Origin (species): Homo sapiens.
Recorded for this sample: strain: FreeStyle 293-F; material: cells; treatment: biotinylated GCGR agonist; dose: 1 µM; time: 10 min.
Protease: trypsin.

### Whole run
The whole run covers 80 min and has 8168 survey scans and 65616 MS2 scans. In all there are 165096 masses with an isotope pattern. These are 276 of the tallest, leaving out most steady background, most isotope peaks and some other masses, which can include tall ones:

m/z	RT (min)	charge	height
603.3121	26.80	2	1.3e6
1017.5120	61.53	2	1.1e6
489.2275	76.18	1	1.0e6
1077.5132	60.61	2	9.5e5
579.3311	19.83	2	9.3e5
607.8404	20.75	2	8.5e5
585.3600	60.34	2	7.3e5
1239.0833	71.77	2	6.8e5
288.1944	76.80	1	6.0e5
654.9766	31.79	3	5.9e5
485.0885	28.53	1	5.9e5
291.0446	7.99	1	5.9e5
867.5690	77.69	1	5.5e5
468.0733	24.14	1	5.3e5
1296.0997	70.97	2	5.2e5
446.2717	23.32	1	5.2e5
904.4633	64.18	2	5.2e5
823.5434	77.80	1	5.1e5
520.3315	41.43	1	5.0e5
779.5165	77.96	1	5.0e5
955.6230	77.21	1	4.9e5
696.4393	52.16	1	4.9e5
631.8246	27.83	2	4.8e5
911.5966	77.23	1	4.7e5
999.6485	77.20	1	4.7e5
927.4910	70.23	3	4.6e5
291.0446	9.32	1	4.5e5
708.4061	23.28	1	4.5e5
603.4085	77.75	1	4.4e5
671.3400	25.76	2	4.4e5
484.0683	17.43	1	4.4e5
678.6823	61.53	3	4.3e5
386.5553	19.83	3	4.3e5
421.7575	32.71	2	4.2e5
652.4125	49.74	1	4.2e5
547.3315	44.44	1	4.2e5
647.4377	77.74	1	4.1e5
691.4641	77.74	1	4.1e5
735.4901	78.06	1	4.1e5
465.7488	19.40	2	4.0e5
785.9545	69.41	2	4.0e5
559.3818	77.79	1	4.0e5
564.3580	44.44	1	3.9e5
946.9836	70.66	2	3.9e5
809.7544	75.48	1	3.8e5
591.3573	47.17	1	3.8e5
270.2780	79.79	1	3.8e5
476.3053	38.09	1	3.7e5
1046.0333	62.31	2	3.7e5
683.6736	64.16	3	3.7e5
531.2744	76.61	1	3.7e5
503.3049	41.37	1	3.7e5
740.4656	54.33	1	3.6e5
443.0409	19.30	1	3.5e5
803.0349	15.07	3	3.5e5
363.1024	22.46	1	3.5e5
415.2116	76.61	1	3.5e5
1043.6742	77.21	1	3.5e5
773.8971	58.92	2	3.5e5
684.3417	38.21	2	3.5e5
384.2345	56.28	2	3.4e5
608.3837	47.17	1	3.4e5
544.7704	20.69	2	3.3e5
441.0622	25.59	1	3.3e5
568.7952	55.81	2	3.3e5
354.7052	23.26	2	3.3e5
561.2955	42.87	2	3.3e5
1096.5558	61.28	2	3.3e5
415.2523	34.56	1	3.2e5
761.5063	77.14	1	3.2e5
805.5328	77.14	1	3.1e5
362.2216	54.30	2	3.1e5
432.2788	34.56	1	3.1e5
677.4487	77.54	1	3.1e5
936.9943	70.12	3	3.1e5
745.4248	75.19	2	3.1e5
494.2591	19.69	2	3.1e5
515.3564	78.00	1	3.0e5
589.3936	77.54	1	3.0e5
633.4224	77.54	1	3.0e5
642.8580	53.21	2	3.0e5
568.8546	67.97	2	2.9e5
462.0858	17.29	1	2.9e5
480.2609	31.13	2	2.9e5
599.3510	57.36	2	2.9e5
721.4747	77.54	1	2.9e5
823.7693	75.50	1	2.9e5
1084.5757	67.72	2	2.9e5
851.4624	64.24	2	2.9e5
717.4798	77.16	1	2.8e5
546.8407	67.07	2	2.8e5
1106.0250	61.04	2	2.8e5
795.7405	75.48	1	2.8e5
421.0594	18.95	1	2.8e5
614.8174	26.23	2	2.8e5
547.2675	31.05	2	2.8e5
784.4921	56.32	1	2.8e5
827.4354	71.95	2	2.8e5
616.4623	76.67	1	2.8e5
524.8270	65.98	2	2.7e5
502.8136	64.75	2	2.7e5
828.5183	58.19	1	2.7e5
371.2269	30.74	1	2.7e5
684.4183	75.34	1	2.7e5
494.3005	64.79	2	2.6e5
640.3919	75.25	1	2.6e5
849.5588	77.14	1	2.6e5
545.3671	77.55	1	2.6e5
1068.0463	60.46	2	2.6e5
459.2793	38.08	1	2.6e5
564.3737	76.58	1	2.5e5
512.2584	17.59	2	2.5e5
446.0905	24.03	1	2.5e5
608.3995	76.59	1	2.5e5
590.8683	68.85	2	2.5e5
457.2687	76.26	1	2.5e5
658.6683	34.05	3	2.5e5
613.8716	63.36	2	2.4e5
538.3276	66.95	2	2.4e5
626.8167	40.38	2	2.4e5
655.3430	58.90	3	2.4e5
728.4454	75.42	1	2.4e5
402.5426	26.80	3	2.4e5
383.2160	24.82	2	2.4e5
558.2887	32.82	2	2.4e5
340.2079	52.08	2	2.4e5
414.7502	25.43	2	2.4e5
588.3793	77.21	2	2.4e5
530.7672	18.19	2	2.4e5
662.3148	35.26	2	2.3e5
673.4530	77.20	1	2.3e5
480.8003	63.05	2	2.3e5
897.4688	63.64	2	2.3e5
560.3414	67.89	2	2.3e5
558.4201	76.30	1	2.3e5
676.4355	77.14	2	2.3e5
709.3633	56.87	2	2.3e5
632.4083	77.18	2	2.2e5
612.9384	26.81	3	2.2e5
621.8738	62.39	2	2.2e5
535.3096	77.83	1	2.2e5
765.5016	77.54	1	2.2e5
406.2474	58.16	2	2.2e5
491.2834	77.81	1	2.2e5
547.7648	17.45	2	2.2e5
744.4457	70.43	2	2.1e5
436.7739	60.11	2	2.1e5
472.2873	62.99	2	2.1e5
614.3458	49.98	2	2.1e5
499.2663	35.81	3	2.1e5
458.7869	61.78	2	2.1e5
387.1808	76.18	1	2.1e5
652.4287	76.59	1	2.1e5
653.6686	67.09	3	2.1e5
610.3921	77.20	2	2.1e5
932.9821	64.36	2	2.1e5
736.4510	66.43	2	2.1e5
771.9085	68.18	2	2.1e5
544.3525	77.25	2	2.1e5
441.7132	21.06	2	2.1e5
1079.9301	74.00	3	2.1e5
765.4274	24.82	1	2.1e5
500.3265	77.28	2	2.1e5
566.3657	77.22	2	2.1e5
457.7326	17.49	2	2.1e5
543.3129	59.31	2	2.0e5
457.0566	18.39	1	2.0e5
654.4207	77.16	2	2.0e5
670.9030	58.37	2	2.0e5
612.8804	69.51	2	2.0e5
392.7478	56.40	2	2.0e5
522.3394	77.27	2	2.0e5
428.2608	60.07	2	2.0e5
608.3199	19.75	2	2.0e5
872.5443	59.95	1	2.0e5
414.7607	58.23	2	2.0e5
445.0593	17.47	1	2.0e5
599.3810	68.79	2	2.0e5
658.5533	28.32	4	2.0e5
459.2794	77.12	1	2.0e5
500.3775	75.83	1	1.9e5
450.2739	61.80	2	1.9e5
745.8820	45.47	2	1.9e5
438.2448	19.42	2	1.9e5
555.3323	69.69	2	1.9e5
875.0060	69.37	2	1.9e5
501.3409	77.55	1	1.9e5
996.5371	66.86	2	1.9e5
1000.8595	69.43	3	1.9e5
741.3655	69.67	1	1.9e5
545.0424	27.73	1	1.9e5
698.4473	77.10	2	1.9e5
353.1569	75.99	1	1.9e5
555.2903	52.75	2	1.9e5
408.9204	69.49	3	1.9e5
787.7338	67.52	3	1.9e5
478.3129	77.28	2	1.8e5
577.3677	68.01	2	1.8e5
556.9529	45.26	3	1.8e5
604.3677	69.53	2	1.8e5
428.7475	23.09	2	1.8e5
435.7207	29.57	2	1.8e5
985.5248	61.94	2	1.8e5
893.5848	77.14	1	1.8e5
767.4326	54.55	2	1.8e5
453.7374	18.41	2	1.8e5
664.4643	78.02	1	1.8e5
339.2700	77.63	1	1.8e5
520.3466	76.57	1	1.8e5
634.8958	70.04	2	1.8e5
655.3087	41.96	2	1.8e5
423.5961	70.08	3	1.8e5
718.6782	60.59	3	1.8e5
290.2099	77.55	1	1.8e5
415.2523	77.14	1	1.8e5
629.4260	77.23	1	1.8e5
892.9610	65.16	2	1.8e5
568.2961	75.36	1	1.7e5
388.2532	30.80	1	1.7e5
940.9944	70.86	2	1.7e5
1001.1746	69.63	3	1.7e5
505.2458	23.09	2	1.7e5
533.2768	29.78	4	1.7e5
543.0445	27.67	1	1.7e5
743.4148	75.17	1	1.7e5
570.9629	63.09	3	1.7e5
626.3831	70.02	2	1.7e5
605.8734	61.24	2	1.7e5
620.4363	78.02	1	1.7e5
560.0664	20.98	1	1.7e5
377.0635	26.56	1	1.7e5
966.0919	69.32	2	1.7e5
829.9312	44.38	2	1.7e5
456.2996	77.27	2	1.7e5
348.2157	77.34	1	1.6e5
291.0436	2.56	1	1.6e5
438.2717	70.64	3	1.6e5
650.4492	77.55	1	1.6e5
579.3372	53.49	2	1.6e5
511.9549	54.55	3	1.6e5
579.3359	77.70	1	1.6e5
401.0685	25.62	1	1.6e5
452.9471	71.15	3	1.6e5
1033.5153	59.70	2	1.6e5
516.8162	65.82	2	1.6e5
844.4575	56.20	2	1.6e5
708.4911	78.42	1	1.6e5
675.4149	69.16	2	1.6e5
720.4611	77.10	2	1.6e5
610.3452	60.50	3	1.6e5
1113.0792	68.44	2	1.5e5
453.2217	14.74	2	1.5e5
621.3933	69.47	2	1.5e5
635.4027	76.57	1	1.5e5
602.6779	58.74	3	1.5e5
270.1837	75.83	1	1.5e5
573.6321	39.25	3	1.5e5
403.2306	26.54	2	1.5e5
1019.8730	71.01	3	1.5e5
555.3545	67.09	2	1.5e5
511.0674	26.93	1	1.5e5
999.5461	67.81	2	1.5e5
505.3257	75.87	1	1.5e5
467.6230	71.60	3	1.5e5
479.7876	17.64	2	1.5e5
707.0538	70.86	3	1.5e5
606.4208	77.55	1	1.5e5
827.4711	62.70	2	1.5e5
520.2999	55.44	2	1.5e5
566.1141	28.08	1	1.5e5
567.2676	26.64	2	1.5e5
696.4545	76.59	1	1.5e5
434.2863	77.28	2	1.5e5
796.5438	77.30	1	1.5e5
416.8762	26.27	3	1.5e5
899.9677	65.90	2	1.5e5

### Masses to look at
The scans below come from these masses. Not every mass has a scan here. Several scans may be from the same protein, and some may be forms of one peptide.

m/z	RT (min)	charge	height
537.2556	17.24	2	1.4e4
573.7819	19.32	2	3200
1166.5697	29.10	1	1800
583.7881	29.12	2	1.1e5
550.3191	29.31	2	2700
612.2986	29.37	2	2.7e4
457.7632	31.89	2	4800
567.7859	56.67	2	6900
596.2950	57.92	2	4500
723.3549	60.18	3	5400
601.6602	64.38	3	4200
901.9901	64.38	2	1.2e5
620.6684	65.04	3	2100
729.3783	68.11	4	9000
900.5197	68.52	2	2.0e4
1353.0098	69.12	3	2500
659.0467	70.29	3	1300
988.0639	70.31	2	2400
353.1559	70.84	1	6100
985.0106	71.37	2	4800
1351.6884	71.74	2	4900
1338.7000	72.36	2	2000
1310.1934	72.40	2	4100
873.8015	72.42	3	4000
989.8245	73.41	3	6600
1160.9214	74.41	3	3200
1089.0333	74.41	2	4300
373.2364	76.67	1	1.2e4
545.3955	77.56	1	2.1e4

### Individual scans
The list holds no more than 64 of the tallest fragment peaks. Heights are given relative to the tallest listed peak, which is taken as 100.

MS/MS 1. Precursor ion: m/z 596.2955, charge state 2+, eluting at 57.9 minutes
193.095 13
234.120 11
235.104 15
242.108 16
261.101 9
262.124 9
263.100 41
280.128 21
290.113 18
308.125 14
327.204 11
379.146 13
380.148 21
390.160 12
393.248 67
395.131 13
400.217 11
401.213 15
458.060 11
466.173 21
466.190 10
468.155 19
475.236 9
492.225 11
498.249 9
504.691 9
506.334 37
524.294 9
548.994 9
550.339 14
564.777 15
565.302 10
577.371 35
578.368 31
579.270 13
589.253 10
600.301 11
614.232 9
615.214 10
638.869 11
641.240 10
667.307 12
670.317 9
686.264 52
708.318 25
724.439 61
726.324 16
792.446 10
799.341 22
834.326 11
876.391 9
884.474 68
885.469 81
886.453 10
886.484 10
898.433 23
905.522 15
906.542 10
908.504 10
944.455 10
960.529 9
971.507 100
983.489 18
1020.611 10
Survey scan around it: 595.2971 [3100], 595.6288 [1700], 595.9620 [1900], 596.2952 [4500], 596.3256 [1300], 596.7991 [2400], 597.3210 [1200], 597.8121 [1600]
Proposed sequence: [Carbamidomethyl]-YSC[Carbamidomethyl]FALFVK (90%)
Source protein: DNA-dependent protein kinase catalytic subunit (PRKDC, P78527)
Marked peaks:
  971.51 y8
  884.47 y7
  393.25 y3
  724.44 y6
  686.26 b5
  506.33 y4
  577.37 y5
  799.34 b6
  466.17 int SC[Carbamidomethyl]FA
  280.13 a2
  468.16 b3
  290.11 b2-18
  308.13 b2
  379.15 int C[Carbamidomethyl]FA
  193.10 a1
  492.23 int C[Carbamidomethyl]FAL
  615.21 b4

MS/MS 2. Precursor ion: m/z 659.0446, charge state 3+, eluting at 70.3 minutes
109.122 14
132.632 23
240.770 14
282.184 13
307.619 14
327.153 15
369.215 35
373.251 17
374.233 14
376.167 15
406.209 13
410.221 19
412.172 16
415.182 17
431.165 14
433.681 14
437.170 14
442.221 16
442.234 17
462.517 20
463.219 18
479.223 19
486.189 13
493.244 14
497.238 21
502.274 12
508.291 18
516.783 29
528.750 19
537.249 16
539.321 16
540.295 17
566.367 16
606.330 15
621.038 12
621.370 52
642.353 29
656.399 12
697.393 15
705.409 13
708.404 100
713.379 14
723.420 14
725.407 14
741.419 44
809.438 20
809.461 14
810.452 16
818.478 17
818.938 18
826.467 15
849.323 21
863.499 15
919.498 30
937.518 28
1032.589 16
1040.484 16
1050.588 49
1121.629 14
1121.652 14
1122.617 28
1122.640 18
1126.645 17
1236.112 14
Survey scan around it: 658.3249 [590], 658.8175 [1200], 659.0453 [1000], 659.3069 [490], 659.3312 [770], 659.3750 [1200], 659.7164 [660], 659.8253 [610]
Proposed sequence: VLSSSPAVLALQTSLVFSR (99%)
Source protein: DNA-dependent protein kinase catalytic subunit (PRKDC, P78527)
Marked peaks:
  708.40 y6
  621.37 y5
  1050.59 y9
  741.42 b8
  369.22 b4-18
  919.50 y8-18
  642.35 b7
  937.52 y8
  508.29 y4
  1122.64 y10 isotope
  1032.59 y9-18
  723.42 b8-18
  1121.63 y10
  809.46 y7
  282.18 b3-18

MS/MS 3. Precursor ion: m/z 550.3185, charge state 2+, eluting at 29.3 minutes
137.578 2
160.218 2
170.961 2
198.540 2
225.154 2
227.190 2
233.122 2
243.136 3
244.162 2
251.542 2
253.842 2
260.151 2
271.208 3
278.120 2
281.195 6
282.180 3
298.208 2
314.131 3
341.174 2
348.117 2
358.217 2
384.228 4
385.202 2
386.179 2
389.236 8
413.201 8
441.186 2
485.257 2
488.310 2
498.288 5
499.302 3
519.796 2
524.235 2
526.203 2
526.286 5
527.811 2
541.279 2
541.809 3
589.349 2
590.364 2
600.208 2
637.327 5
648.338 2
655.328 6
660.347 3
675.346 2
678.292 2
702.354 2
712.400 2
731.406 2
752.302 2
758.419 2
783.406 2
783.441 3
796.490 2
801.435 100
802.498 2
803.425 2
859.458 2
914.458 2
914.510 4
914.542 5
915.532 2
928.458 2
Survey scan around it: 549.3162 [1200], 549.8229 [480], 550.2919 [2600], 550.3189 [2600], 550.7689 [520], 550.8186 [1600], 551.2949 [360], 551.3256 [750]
Proposed sequence: [Carbamidomethyl]-KIPDTVLEK (85%)
Source protein: DNA-dependent protein kinase catalytic subunit (PRKDC, P78527)
Marked peaks:
  801.44 y7
  389.24 y3
  413.20 int PDTV
  655.33 int PDTVLE
  281.20 b2-18
  526.29 int PDTVL
  914.51 y8
  271.21 a2
  282.18 b2-17
  541.81 p-17^2
  314.13 int PDT
  783.41 y7-18
  488.31 y4
  589.35 y5

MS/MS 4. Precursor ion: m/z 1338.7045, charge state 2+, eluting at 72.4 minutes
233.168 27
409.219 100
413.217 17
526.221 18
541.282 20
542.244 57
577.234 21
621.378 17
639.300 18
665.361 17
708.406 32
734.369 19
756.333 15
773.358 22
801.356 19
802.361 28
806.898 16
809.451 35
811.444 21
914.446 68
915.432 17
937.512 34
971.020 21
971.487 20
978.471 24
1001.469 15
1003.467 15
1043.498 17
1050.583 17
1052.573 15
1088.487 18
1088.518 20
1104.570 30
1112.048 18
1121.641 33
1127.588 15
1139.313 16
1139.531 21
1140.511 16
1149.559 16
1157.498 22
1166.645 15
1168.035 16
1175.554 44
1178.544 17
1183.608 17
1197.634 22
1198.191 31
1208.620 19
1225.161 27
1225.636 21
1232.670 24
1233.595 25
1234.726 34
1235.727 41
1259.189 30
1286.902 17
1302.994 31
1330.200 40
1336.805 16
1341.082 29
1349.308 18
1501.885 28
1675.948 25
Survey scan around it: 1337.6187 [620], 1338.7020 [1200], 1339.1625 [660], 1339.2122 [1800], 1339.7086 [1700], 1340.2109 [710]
Relative to scan 2, the neutral mass is about 701.28 Da heavier. Recurring here: scan 2's y5, y6, y7, y8, y9 and y10.
Proposed sequence: [Carbamidomethyl]-GLGQEC[Carbamidomethyl]VLSSSPAVLALQTSLVFSR (75%)
Source protein: DNA-dependent protein kinase catalytic subunit (PRKDC, P78527), if the peptide is right
Marked peaks:
  409.22 y3
  914.45 b8
  1175.55 b11
  1235.73 y11 isotope
  1330.20 p-17^2
  809.45 y7
  937.51 y8
  1234.73 y11
  1121.64 y10
  708.41 y6
  1501.89 y14
  1225.16 y23^2
  1675.95 y16
  1088.52 b10
  801.36 b7
  413.22 b4
  621.38 y5
  1050.58 y9
  1001.47 b9

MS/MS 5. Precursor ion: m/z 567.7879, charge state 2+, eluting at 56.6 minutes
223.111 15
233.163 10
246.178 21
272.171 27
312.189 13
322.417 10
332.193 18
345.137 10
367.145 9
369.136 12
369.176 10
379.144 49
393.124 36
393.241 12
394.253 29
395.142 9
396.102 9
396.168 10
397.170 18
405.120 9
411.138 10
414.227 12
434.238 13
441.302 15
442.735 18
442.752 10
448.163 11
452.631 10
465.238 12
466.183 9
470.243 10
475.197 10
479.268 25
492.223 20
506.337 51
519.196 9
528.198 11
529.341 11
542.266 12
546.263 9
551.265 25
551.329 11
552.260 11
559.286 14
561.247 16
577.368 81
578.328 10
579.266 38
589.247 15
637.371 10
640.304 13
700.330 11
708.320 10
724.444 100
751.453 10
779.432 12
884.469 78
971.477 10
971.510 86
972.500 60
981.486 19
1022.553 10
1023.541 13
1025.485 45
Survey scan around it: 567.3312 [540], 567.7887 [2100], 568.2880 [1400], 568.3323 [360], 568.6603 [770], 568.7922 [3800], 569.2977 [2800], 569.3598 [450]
Relative to scan 1, this peptide measures about 57.02 Da lighter. The peaks in common include that scan's y4, y5, y6, y7 and y8. Moved by the same mass: scan 1's b3 to 411.14.
Proposed sequence: YSC[Carbamidomethyl]FALFVK (99%)
Source protein: DNA-dependent protein kinase catalytic subunit (PRKDC, P78527)
Marked peaks:
  724.44 y6
  971.51 y8
  577.37 y5
  884.47 y7
  506.34 y4
  379.14 int C[Carbamidomethyl]FA
  393.12 b3-18
  479.27 int FALF
  246.18 y2
  442.74 y7^2
  223.11 a2
  411.14 b3
  395.14 int SC[Carbamidomethyl]F

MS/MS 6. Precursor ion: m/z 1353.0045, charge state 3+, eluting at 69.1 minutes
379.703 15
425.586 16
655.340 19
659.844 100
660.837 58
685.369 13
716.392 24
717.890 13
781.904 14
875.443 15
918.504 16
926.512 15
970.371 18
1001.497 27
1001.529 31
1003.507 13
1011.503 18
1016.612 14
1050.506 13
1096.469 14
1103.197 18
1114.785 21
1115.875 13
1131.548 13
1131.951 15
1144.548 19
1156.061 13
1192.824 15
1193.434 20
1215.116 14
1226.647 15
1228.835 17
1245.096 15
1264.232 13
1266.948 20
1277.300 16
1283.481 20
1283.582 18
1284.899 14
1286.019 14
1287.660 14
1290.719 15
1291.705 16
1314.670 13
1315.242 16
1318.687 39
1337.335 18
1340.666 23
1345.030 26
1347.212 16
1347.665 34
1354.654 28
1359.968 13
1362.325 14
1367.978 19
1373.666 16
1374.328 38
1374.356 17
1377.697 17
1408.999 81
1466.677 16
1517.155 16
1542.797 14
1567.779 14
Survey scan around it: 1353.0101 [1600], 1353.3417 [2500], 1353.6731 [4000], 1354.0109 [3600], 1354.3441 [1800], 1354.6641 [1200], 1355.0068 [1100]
Proposed sequence: LDLTLEIQTVGEQENGDEAPGVWMIPTSDPAANLHPAK (60%)
Source protein: DNA-dependent protein kinase catalytic subunit (PRKDC, P78527), if the peptide is right
Marked peaks:
  659.84 y13^2
  1318.69 y13
  1001.53 y19^2
  716.39 y14^2
  918.50 y9
  926.51 b8
  781.90 y15^2
  685.37 b6

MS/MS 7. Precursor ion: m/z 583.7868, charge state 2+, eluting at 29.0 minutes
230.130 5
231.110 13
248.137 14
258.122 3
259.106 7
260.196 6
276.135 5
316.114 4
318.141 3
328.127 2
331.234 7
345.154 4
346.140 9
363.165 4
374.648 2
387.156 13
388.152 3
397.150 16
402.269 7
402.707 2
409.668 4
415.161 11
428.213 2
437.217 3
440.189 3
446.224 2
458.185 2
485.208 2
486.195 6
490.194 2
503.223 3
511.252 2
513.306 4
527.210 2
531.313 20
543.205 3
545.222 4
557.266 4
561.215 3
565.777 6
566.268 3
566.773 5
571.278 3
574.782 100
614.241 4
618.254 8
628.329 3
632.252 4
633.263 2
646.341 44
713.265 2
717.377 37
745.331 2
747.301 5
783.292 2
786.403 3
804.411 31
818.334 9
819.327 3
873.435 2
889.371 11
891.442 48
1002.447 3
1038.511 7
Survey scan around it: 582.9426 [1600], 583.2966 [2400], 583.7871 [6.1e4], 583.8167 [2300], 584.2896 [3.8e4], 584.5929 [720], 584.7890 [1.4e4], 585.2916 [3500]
Proposed sequence: QFSSADEAALK (99%)
Source protein: Methylcrotonoyl-CoA carboxylase beta chain, mitochondrial (MCCC2, Q9HCC0)
Marked peaks:
  574.78 p-18^2
  891.44 y9
  646.34 y6
  717.38 y7
  804.41 y8
  531.31 y5
  248.14 a2
  889.37 b9-18
  346.14 b3-17
  818.33 b8-18
  618.25 b6-18
  259.11 b2-17
  402.27 y4
  331.23 y3
  1038.51 y10
  260.20 y2
  276.14 b2
  747.30 b7-18
  513.31 y5-18
  363.17 b3
  316.11 int ADE
  345.15 b3-18
  628.33 y6-18
  437.22 y9-18^2
  786.40 y8-18
  1002.45 b10-18
  258.12 b2-18
  503.22 b5-18
  873.44 y9-18
  446.22 y9^2
  402.71 y8^2

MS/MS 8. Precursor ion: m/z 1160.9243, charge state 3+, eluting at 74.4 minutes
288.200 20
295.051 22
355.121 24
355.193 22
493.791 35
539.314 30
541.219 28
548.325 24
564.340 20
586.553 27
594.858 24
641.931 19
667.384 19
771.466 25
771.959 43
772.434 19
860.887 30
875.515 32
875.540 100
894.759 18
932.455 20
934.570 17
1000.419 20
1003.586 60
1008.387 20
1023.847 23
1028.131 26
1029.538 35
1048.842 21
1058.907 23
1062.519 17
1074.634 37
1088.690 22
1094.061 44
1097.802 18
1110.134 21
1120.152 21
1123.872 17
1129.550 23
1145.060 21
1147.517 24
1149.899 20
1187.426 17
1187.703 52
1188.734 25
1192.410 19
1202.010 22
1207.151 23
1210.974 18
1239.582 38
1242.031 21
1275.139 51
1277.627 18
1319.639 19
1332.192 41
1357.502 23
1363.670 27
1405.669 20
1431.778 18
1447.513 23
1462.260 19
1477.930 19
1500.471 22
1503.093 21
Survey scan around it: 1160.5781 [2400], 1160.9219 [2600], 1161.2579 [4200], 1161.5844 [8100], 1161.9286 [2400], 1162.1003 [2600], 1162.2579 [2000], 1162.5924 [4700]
Proposed sequence: no reliable match

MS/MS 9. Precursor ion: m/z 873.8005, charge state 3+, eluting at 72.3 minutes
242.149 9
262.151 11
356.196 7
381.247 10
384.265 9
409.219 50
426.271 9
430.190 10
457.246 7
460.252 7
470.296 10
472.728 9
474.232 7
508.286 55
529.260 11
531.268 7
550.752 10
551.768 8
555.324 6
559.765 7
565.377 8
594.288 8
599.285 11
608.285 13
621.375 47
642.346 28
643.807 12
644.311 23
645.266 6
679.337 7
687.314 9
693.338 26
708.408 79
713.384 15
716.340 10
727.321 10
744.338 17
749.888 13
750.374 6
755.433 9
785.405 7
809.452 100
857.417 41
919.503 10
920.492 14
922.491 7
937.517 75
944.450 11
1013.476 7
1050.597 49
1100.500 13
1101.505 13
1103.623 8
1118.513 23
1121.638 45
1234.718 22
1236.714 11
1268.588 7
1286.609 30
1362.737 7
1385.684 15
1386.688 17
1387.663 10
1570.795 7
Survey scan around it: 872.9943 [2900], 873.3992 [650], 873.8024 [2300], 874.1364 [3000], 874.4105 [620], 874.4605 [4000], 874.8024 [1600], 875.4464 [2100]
Relative to scan 2, this peptide measures about 644.27 Da heavier. Shared peaks include that scan's y4, y5, y6, y7, y8, y9 and y10. Moved by the same mass: scan 2's b7 to 1286.61 (b13 here), b8 to 1385.68 (b14 here).
Proposed sequence: GLGQEC[Carbamidomethyl]VLSSSPAVLALQTSLVFSR (99%)
Source protein: DNA-dependent protein kinase catalytic subunit (PRKDC, P78527)
Marked peaks:
  809.45 y7
  708.41 y6
  937.52 y8
  508.29 y4
  409.22 y3
  1050.60 y9
  621.38 y5
  1121.64 y10
  857.42 b8
  1286.61 b13
  1118.51 b11
  1234.72 y11
  1386.69 b14 isotope
  744.34 b7
  1385.68 b14
  920.49 y8-17
  1101.51 b11-17
  1100.50 b11-18
  262.15 y2
  944.45 b9
  381.25 int PAVL
  716.34 a7
  727.32 b7-17
  919.50 y8-18
  242.15 int LQ
  426.27 int LALQ
  1103.62 y10-18
  1268.59 b13-18
  1013.48 b10-18
  356.20 b4
  460.25 y8-18^2
  645.27 b6

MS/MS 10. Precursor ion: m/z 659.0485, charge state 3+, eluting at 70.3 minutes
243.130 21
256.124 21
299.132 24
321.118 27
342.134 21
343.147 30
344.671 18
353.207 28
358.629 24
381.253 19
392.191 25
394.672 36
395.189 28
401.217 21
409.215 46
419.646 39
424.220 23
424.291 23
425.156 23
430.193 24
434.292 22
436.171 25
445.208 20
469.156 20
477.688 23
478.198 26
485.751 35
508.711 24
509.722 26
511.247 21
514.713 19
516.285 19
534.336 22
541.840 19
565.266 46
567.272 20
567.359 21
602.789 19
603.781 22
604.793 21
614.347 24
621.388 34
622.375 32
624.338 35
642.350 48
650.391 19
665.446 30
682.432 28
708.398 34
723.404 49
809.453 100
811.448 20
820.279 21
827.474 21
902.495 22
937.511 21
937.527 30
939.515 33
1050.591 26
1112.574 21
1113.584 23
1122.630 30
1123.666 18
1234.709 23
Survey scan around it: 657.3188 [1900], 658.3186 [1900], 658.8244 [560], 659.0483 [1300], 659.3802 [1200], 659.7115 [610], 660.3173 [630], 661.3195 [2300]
Same precursor as scan 2 and at about the same time. Recurring here: scan 2's b7, y6, y7, y8 and y9.
Proposed sequence: VLSSSPAVLALQTSLVFSR (90%)
Source protein: DNA-dependent protein kinase catalytic subunit (PRKDC, P78527)
Marked peaks:
  809.45 y7
  723.40 b8-18
  642.35 b7
  409.22 y3
  624.34 b7-18
  708.40 y6
  1050.59 y9
  392.19 y3-17
  614.35 a7
  1234.71 y11
  937.51 y8

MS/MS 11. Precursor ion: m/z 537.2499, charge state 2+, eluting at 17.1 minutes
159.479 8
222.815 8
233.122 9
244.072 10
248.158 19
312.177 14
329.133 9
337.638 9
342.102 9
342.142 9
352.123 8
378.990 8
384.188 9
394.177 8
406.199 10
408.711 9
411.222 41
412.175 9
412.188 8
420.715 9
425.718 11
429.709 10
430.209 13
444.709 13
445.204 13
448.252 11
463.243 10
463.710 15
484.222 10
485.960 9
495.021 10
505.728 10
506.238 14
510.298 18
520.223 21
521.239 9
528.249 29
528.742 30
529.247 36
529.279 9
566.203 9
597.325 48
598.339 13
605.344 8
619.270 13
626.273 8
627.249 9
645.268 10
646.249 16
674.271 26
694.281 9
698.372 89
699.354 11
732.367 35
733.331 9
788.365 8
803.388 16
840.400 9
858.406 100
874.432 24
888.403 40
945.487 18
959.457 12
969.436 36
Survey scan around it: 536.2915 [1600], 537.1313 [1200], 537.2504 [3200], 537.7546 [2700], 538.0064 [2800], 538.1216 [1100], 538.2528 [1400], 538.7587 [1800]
Proposed sequence: NTC[Carbamidomethyl]TSVYTK (99%)
Source protein: DNA-dependent protein kinase catalytic subunit (PRKDC, P78527)
Marked peaks:
  858.41 y7
  698.37 y6
  597.33 y5
  411.22 y3
  529.25 p-17^2 isotope
  528.74 p-17^2
  528.25 p-18^2
  248.16 y2
  510.30 y4
  646.25 b6-17
  959.46 y8
  429.71 y7^2
  645.27 b6-18
  840.40 y7-18

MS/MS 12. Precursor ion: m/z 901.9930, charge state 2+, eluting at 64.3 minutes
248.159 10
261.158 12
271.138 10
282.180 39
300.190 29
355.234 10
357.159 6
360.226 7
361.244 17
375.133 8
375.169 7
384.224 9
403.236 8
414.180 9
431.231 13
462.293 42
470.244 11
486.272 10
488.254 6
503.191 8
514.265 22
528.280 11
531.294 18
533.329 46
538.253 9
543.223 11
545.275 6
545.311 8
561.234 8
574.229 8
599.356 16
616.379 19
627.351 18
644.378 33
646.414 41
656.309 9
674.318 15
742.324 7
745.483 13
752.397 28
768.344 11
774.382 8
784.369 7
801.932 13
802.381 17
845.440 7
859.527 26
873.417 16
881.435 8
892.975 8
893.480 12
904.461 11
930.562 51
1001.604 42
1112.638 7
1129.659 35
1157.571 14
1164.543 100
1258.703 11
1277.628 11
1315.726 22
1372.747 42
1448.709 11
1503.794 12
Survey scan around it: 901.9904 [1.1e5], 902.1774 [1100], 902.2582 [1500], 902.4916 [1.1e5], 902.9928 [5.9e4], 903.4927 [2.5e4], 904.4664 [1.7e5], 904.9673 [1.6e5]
Proposed sequence: ISVMGGEQAANVLATITK (99%)
Source protein: Methylcrotonoyl-CoA carboxylase beta chain, mitochondrial (MCCC2, Q9HCC0)
Marked peaks:
  930.56 y9
  533.33 y5
  1001.60 y10
  1372.75 y14
  462.29 y4
  646.41 y6
  282.18 b3-18
  1129.66 y11
  300.19 b3
  752.40 y15^2
  859.53 y8
  1315.73 y13
  802.38 b8
  361.24 y3
  873.42 b9
  674.32 b7
  1157.57 b12
  745.48 y7
  431.23 b4
  801.93 y16^2
  893.48 p-17^2
  1503.79 y15
  470.24 b5-18
  1258.70 y12
  248.16 y2
  271.14 int QAA
  656.31 b7-18
  774.38 a8
  892.98 p-18^2
  375.13 int MGGE
  403.24 a4
  845.44 y17^2
  1112.64 y11-17
  375.17 int SVMG
  784.37 b8-18
  545.28 b6
  488.25 b5

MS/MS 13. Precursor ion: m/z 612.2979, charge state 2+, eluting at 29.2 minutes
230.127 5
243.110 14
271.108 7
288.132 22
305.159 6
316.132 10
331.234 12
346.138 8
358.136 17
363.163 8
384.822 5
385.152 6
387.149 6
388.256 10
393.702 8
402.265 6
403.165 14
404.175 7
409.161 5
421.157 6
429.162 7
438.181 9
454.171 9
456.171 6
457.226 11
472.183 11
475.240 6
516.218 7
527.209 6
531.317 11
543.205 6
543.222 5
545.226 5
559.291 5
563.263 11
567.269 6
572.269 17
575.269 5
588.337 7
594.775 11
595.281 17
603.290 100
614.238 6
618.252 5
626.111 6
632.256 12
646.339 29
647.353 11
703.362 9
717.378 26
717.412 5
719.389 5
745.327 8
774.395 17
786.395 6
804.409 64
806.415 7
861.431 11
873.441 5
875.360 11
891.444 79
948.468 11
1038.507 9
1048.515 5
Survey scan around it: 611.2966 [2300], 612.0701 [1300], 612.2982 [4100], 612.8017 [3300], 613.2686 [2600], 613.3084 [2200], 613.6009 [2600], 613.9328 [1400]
Against scan 7, the neutral mass is about 57.02 Da heavier. Shared peaks include that scan's y3, y4, y5, y6, y7, y8, y9 and y10.
Proposed sequence: [Carbamidomethyl]-QFSSADEAALK (75%)
Source protein: Methylcrotonoyl-CoA carboxylase beta chain, mitochondrial (MCCC2, Q9HCC0), if the peptide is right
Marked peaks:
  603.29 p-18^2
  891.44 y9
  804.41 y8
  646.34 y6
  717.38 y7
  403.17 b3-17
  331.23 y3
  531.32 y5
  875.36 b8-18
  316.13 b2-17
  1038.51 y10
  393.70 y8-18^2
  305.16 a2
  786.40 y8-18
  402.27 y4
  387.15 int ADEA
  873.44 y9-18

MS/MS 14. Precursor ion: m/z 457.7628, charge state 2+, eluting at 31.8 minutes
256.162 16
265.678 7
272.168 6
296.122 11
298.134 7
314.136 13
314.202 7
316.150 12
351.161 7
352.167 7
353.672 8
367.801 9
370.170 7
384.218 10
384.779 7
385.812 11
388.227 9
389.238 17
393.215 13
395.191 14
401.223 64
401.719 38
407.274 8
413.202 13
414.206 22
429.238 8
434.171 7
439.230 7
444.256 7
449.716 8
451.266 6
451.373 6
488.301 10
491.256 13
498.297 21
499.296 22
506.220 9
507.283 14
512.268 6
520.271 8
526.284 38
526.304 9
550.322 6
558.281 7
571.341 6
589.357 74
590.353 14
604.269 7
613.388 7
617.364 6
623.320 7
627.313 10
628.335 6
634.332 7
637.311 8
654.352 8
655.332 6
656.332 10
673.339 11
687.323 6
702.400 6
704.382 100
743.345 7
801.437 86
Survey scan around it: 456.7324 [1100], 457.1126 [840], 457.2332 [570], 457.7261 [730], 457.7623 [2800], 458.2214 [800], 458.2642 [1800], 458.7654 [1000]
Relative to scan 3, this peptide measures about 185.11 Da lighter. The peaks in common include scan 3's y3, y4, y5 and y7.
Proposed sequence: IPDTVLEK (99%)
Source protein: DNA-dependent protein kinase catalytic subunit (PRKDC, P78527)
Marked peaks:
  704.38 y6
  801.44 y7
  589.36 y5
  401.22 y7^2
  526.28 b5
  389.24 y3
  314.14 int PDT
  413.20 int PDTV
  316.15 int DTV
  296.12 int PDT-18
  488.30 y4
  571.34 y5-18
  655.33 int PDTVLE

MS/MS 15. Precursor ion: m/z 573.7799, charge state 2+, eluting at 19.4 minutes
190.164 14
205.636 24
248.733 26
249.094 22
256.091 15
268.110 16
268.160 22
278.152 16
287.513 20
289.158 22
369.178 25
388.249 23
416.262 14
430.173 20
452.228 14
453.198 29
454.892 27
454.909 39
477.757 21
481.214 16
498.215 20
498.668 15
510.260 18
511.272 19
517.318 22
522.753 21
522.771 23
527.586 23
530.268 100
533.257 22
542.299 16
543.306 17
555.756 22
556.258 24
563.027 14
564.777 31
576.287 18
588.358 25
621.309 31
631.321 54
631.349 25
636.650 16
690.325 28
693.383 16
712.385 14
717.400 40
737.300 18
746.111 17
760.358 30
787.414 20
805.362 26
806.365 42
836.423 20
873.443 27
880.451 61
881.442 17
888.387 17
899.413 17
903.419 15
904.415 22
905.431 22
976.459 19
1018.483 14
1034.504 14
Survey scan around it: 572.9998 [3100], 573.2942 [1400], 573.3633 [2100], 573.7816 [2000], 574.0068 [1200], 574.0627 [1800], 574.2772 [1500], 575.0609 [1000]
Proposed sequence: EHYEATIQR (99%)
Source protein: Centrosomal protein of 131 kDa (CEP131, Q9UPN4)
Marked peaks:
  880.45 y7
  717.40 y6
  564.78 p-18^2
  588.36 y5
  249.09 b2-18
  517.32 y4
  430.17 b3
  416.26 y3

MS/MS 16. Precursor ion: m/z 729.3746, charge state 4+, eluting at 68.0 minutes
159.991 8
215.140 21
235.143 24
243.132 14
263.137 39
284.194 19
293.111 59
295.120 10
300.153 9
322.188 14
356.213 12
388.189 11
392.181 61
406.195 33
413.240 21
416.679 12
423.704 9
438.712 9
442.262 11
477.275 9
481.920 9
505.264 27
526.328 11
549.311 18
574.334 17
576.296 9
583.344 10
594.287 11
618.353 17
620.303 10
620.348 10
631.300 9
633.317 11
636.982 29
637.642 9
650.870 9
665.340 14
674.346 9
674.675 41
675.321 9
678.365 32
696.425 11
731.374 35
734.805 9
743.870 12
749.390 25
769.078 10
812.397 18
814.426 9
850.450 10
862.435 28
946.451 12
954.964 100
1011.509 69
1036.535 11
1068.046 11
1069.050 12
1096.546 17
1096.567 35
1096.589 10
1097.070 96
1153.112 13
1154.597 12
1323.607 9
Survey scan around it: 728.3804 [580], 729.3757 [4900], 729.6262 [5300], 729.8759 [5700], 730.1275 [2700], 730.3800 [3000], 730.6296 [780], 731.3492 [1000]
Proposed sequence: no confident match

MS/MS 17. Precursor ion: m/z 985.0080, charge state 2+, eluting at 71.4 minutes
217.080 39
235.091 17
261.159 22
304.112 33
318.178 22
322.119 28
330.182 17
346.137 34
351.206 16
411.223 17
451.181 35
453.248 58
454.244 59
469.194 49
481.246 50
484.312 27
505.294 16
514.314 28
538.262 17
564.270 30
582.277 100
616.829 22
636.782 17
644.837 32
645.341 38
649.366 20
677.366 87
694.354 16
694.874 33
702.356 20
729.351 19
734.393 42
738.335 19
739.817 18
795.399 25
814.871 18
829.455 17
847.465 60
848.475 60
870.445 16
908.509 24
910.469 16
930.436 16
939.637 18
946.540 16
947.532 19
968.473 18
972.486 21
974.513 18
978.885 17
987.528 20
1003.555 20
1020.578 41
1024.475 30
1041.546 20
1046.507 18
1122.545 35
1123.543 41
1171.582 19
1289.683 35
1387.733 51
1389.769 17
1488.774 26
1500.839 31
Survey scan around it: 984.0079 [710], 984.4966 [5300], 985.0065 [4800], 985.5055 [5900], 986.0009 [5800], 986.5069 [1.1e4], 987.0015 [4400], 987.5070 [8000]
Proposed sequence: IFGYPVGIVGNNGVLFSES (99%)
Source protein: Methylcrotonoyl-CoA carboxylase beta chain, mitochondrial (MCCC2, Q9HCC0)
Marked peaks:
  582.28 y5
  677.37 b6
  848.48 b8 isotope
  847.47 b8
  453.25 a4
  1387.73 b14
  481.25 b4
  469.19 y4
  734.39 b7
  1123.54 y11 isotope
  217.08 y2-18
  451.18 y4-18
  1122.55 y11
  304.11 y3-18
  1500.84 b15
  564.27 y5-18
  322.12 y3
  1488.77 y15
  318.18 b3
  261.16 b2
  1003.56 b10
  235.09 y2
  829.46 b8-18
  946.54 b9

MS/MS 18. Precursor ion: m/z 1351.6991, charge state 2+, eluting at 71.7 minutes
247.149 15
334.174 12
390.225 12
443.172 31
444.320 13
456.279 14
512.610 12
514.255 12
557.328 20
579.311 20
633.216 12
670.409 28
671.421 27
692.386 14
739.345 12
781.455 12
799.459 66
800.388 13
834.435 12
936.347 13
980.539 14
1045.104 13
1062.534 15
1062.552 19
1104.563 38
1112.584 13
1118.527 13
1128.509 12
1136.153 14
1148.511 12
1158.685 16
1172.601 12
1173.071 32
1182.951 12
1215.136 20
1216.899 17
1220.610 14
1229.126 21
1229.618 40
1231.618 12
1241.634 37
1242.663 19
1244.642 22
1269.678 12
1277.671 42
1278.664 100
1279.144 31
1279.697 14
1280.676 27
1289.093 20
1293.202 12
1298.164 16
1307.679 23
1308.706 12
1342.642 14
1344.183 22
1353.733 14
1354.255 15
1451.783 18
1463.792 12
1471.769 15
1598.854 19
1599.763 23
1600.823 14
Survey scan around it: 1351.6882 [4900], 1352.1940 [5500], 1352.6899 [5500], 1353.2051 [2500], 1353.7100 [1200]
Proposed sequence: KLDVTIEPSEEPLFPADELYGIVGA (99%)
Source protein: Methylcrotonoyl-CoA carboxylase beta chain, mitochondrial (MCCC2, Q9HCC0)
Marked peaks:
  1278.66 b23^2
  799.46 b7
  1229.62 b22^2 isotope
  1104.56 y11
  1241.63 b11
  670.41 b6
  1229.13 b22^2
  579.31 y6
  557.33 b5
  1598.85 b14
  1451.78 b13
  1298.16 b24-18^2
  1062.53 b19^2
  1220.61 b22-17^2
  456.28 b4
  692.39 y7
  1112.58 b10
  781.46 b7-18
  1172.60 b21^2
  1269.68 b23-18^2
  334.17 int LYG

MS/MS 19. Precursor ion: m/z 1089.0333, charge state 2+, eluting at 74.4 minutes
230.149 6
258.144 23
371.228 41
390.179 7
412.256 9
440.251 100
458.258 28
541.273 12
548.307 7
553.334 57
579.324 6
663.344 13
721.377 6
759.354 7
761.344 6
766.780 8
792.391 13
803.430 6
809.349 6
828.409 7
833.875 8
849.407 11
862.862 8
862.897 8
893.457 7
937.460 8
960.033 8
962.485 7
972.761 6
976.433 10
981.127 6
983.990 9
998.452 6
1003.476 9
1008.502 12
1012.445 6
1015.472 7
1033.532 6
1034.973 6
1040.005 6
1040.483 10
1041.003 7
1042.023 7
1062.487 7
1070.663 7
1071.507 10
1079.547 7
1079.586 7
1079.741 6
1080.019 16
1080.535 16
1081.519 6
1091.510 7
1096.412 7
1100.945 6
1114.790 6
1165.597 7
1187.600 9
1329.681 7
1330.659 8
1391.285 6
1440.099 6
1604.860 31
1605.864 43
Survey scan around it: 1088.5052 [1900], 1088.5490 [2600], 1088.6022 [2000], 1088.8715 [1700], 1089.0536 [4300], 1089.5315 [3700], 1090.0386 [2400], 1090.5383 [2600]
Proposed sequence: VPC[Carbamidomethyl]LASMIEDVLGEGSVSASR (90%)
Source protein: Eukaryotic translation initiation factor 4E transporter (EIF4ENIF1, Q9NRA8)
Marked peaks:
  1080.02 p-18^2
  1080.54 p-17^2
  792.39 y8
  663.34 y7
  541.27 b5
  849.41 y9
  759.35 b7
  962.49 y10

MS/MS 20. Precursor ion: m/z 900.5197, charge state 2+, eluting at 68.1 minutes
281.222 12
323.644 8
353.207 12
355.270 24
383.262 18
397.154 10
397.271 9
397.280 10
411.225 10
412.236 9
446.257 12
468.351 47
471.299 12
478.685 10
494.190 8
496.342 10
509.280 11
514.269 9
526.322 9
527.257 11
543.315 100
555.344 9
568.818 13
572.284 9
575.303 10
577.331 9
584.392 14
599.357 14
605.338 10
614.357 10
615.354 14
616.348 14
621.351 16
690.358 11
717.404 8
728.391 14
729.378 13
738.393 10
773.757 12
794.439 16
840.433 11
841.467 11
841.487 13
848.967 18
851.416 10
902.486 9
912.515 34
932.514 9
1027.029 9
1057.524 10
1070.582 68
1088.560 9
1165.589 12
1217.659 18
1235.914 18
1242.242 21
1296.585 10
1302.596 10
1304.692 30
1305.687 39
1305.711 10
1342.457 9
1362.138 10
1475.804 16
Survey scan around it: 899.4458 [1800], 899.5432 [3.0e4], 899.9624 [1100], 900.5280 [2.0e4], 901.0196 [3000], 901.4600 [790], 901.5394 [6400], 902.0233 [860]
Proposed sequence: LVLGLSFSAALNAPIE[Carbamidomethyl]K (70%)
Source protein: Methylcrotonoyl-CoA carboxylase beta chain, mitochondrial (MCCC2, Q9HCC0), if the peptide is right
Marked peaks:
  543.32 y4
  1070.58 y10
  468.35 a5
  1305.69 y12 isotope
  912.52 y8
  1304.69 y12
  355.27 a4
  383.26 b4
  1217.66 y11
  794.44 y15^2
  728.39 y6
  841.49 y7
  729.38 y14-17^2
  446.26 y3
  614.36 y5
  496.34 b5

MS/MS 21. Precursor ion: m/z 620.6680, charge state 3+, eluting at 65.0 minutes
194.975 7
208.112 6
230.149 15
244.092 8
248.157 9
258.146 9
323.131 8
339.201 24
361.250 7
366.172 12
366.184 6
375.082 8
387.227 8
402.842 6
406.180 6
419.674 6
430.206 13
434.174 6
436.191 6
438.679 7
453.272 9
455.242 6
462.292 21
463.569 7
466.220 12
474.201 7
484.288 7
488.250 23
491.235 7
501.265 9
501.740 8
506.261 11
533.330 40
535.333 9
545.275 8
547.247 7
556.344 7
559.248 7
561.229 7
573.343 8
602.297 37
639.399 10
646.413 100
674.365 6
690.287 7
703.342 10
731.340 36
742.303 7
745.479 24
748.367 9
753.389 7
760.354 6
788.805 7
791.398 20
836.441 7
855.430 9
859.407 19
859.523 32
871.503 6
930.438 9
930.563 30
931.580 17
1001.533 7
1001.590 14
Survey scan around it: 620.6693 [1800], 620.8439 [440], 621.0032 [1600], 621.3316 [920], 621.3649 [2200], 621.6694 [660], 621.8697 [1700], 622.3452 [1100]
Against scan 12, this peptide measures about 57.01 Da heavier. Shared peaks include scan 12's y3, y4, y5, y6, y7, y8, y9 and y10. Moved by the same mass: scan 12's b4 to 488.25, b5 to 545.28, b6 to 602.30, b7 to 731.34, b8 to 859.41.
Proposed sequence: [Carbamidomethyl]-ISVMGGEQAANVLATITK (75%)
Source protein: Methylcrotonoyl-CoA carboxylase beta chain, mitochondrial (MCCC2, Q9HCC0), if the peptide is right
Marked peaks:
  646.41 y6
  533.33 y5
  602.30 b6
  731.34 b7
  859.52 y8
  930.56 y9
  339.20 b3-18
  745.48 y7
  488.25 b4
  462.29 y4
  859.41 b8
  230.15 a2
  1001.59 y10
  703.34 a7
  248.16 y2
  258.15 b2
  930.44 b9
  244.09 int GGE
  387.23 int ATIT
  545.28 b5
  361.25 y3
  836.44 y17-18^2

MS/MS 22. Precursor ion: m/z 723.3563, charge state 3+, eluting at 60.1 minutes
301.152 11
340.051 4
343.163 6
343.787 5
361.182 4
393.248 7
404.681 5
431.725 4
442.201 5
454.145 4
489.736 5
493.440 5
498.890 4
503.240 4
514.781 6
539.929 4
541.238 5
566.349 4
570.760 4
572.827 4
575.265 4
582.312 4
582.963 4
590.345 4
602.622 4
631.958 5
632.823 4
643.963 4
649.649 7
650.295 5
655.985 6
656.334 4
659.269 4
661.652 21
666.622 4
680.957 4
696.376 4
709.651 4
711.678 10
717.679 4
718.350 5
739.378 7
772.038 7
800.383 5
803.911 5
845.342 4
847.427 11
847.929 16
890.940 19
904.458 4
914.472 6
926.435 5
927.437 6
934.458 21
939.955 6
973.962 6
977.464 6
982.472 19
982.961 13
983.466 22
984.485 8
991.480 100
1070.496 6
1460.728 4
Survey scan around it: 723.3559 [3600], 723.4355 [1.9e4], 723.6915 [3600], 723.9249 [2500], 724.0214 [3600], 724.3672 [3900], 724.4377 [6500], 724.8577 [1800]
Proposed sequence: SVNSSSESLNHLLYDEFVK (99%)
Source protein: DNA-dependent protein kinase catalytic subunit (PRKDC, P78527)
Marked peaks:
  991.48 y17^2
  983.47 y17-17^2 isotope
  934.46 y16^2
  982.47 y17-18^2
  890.94 y15^2
  847.93 y14^2 isotope
  982.96 y17-17^2
  301.15 b3
  847.43 y14^2
  393.25 y3
  803.91 y13^2
  800.38 y6
  582.31 y9^2
  717.68 p-17^3
  1460.73 y12-17

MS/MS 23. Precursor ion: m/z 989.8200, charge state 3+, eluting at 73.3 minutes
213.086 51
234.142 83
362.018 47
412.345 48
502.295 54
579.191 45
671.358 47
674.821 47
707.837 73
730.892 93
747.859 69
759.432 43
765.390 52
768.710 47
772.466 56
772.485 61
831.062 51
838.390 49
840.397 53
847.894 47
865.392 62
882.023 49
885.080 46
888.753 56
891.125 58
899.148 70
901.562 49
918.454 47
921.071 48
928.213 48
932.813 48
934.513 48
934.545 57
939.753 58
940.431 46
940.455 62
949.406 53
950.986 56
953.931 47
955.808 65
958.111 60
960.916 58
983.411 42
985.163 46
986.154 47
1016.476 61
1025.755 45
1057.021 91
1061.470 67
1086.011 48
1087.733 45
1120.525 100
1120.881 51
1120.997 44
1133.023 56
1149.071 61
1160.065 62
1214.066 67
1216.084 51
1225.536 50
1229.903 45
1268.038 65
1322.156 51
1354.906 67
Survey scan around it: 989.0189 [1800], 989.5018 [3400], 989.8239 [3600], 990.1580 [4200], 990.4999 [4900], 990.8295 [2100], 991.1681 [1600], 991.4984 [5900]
Proposed sequence: unknown

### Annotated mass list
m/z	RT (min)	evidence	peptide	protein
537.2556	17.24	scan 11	NTC[Carbamidomethyl]TSVYTK	PRKDC
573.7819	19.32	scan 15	EHYEATIQR	CEP131
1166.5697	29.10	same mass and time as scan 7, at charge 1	QFSSADEAALK	MCCC2
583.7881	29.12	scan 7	QFSSADEAALK	MCCC2
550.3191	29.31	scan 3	[Carbamidomethyl]-KIPDTVLEK	PRKDC
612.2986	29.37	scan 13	[Carbamidomethyl]-QFSSADEAALK (uncertain)	MCCC2, if the peptide is right
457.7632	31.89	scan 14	IPDTVLEK	PRKDC
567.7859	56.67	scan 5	YSC[Carbamidomethyl]FALFVK	PRKDC
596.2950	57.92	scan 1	[Carbamidomethyl]-YSC[Carbamidomethyl]FALFVK	PRKDC
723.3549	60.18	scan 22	SVNSSSESLNHLLYDEFVK	PRKDC
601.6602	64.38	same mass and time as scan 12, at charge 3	ISVMGGEQAANVLATITK	MCCC2
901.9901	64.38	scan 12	ISVMGGEQAANVLATITK	MCCC2
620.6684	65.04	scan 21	[Carbamidomethyl]-ISVMGGEQAANVLATITK (uncertain)	MCCC2, if the peptide is right
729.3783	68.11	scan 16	no label	-
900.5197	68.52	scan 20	LVLGLSFSAALNAPIE[Carbamidomethyl]K (uncertain)	MCCC2, if the peptide is right
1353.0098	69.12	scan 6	LDLTLEIQTVGEQENGDEAPGVWMIPTSDPAANLHPAK (uncertain)	PRKDC, if the peptide is right
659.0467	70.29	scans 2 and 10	VLSSSPAVLALQTSLVFSR	PRKDC
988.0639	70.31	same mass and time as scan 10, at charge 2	VLSSSPAVLALQTSLVFSR	PRKDC
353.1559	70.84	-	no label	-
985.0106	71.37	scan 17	IFGYPVGIVGNNGVLFSES	MCCC2
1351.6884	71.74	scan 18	KLDVTIEPSEEPLFPADELYGIVGA	MCCC2
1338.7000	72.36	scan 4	[Carbamidomethyl]-GLGQEC[Carbamidomethyl]VLSSSPAVLALQTSLVFSR (uncertain)	PRKDC, if the peptide is right
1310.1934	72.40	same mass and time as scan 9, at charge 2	GLGQEC[Carbamidomethyl]VLSSSPAVLALQTSLVFSR	PRKDC
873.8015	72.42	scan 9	GLGQEC[Carbamidomethyl]VLSSSPAVLALQTSLVFSR	PRKDC
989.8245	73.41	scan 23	no label	-
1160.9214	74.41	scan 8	no label	-
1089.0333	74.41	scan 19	VPC[Carbamidomethyl]LASMIEDVLGEGSVSASR	EIF4ENIF1
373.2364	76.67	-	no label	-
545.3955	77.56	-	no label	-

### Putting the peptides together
- Scans 1, 2, 3, 5, 9, 10, 11, 14 and 22: 7 peptides of DNA-dependent protein kinase catalytic subunit (PRKDC, P78527). These scans cover residues 37-61, 109-117, 165-173, 552-570 and 701-709 of its 4128 residues. Scans 4 and 6 may belong here too.
- Scans 7, 12, 17 and 18: 4 peptides of Methylcrotonoyl-CoA carboxylase beta chain, mitochondrial (MCCC2, Q9HCC0). These scans cover residues 299-323, 362-380, 470-487 and 496-506 of its 563 residues. Scans 13, 20 and 21 may belong here too.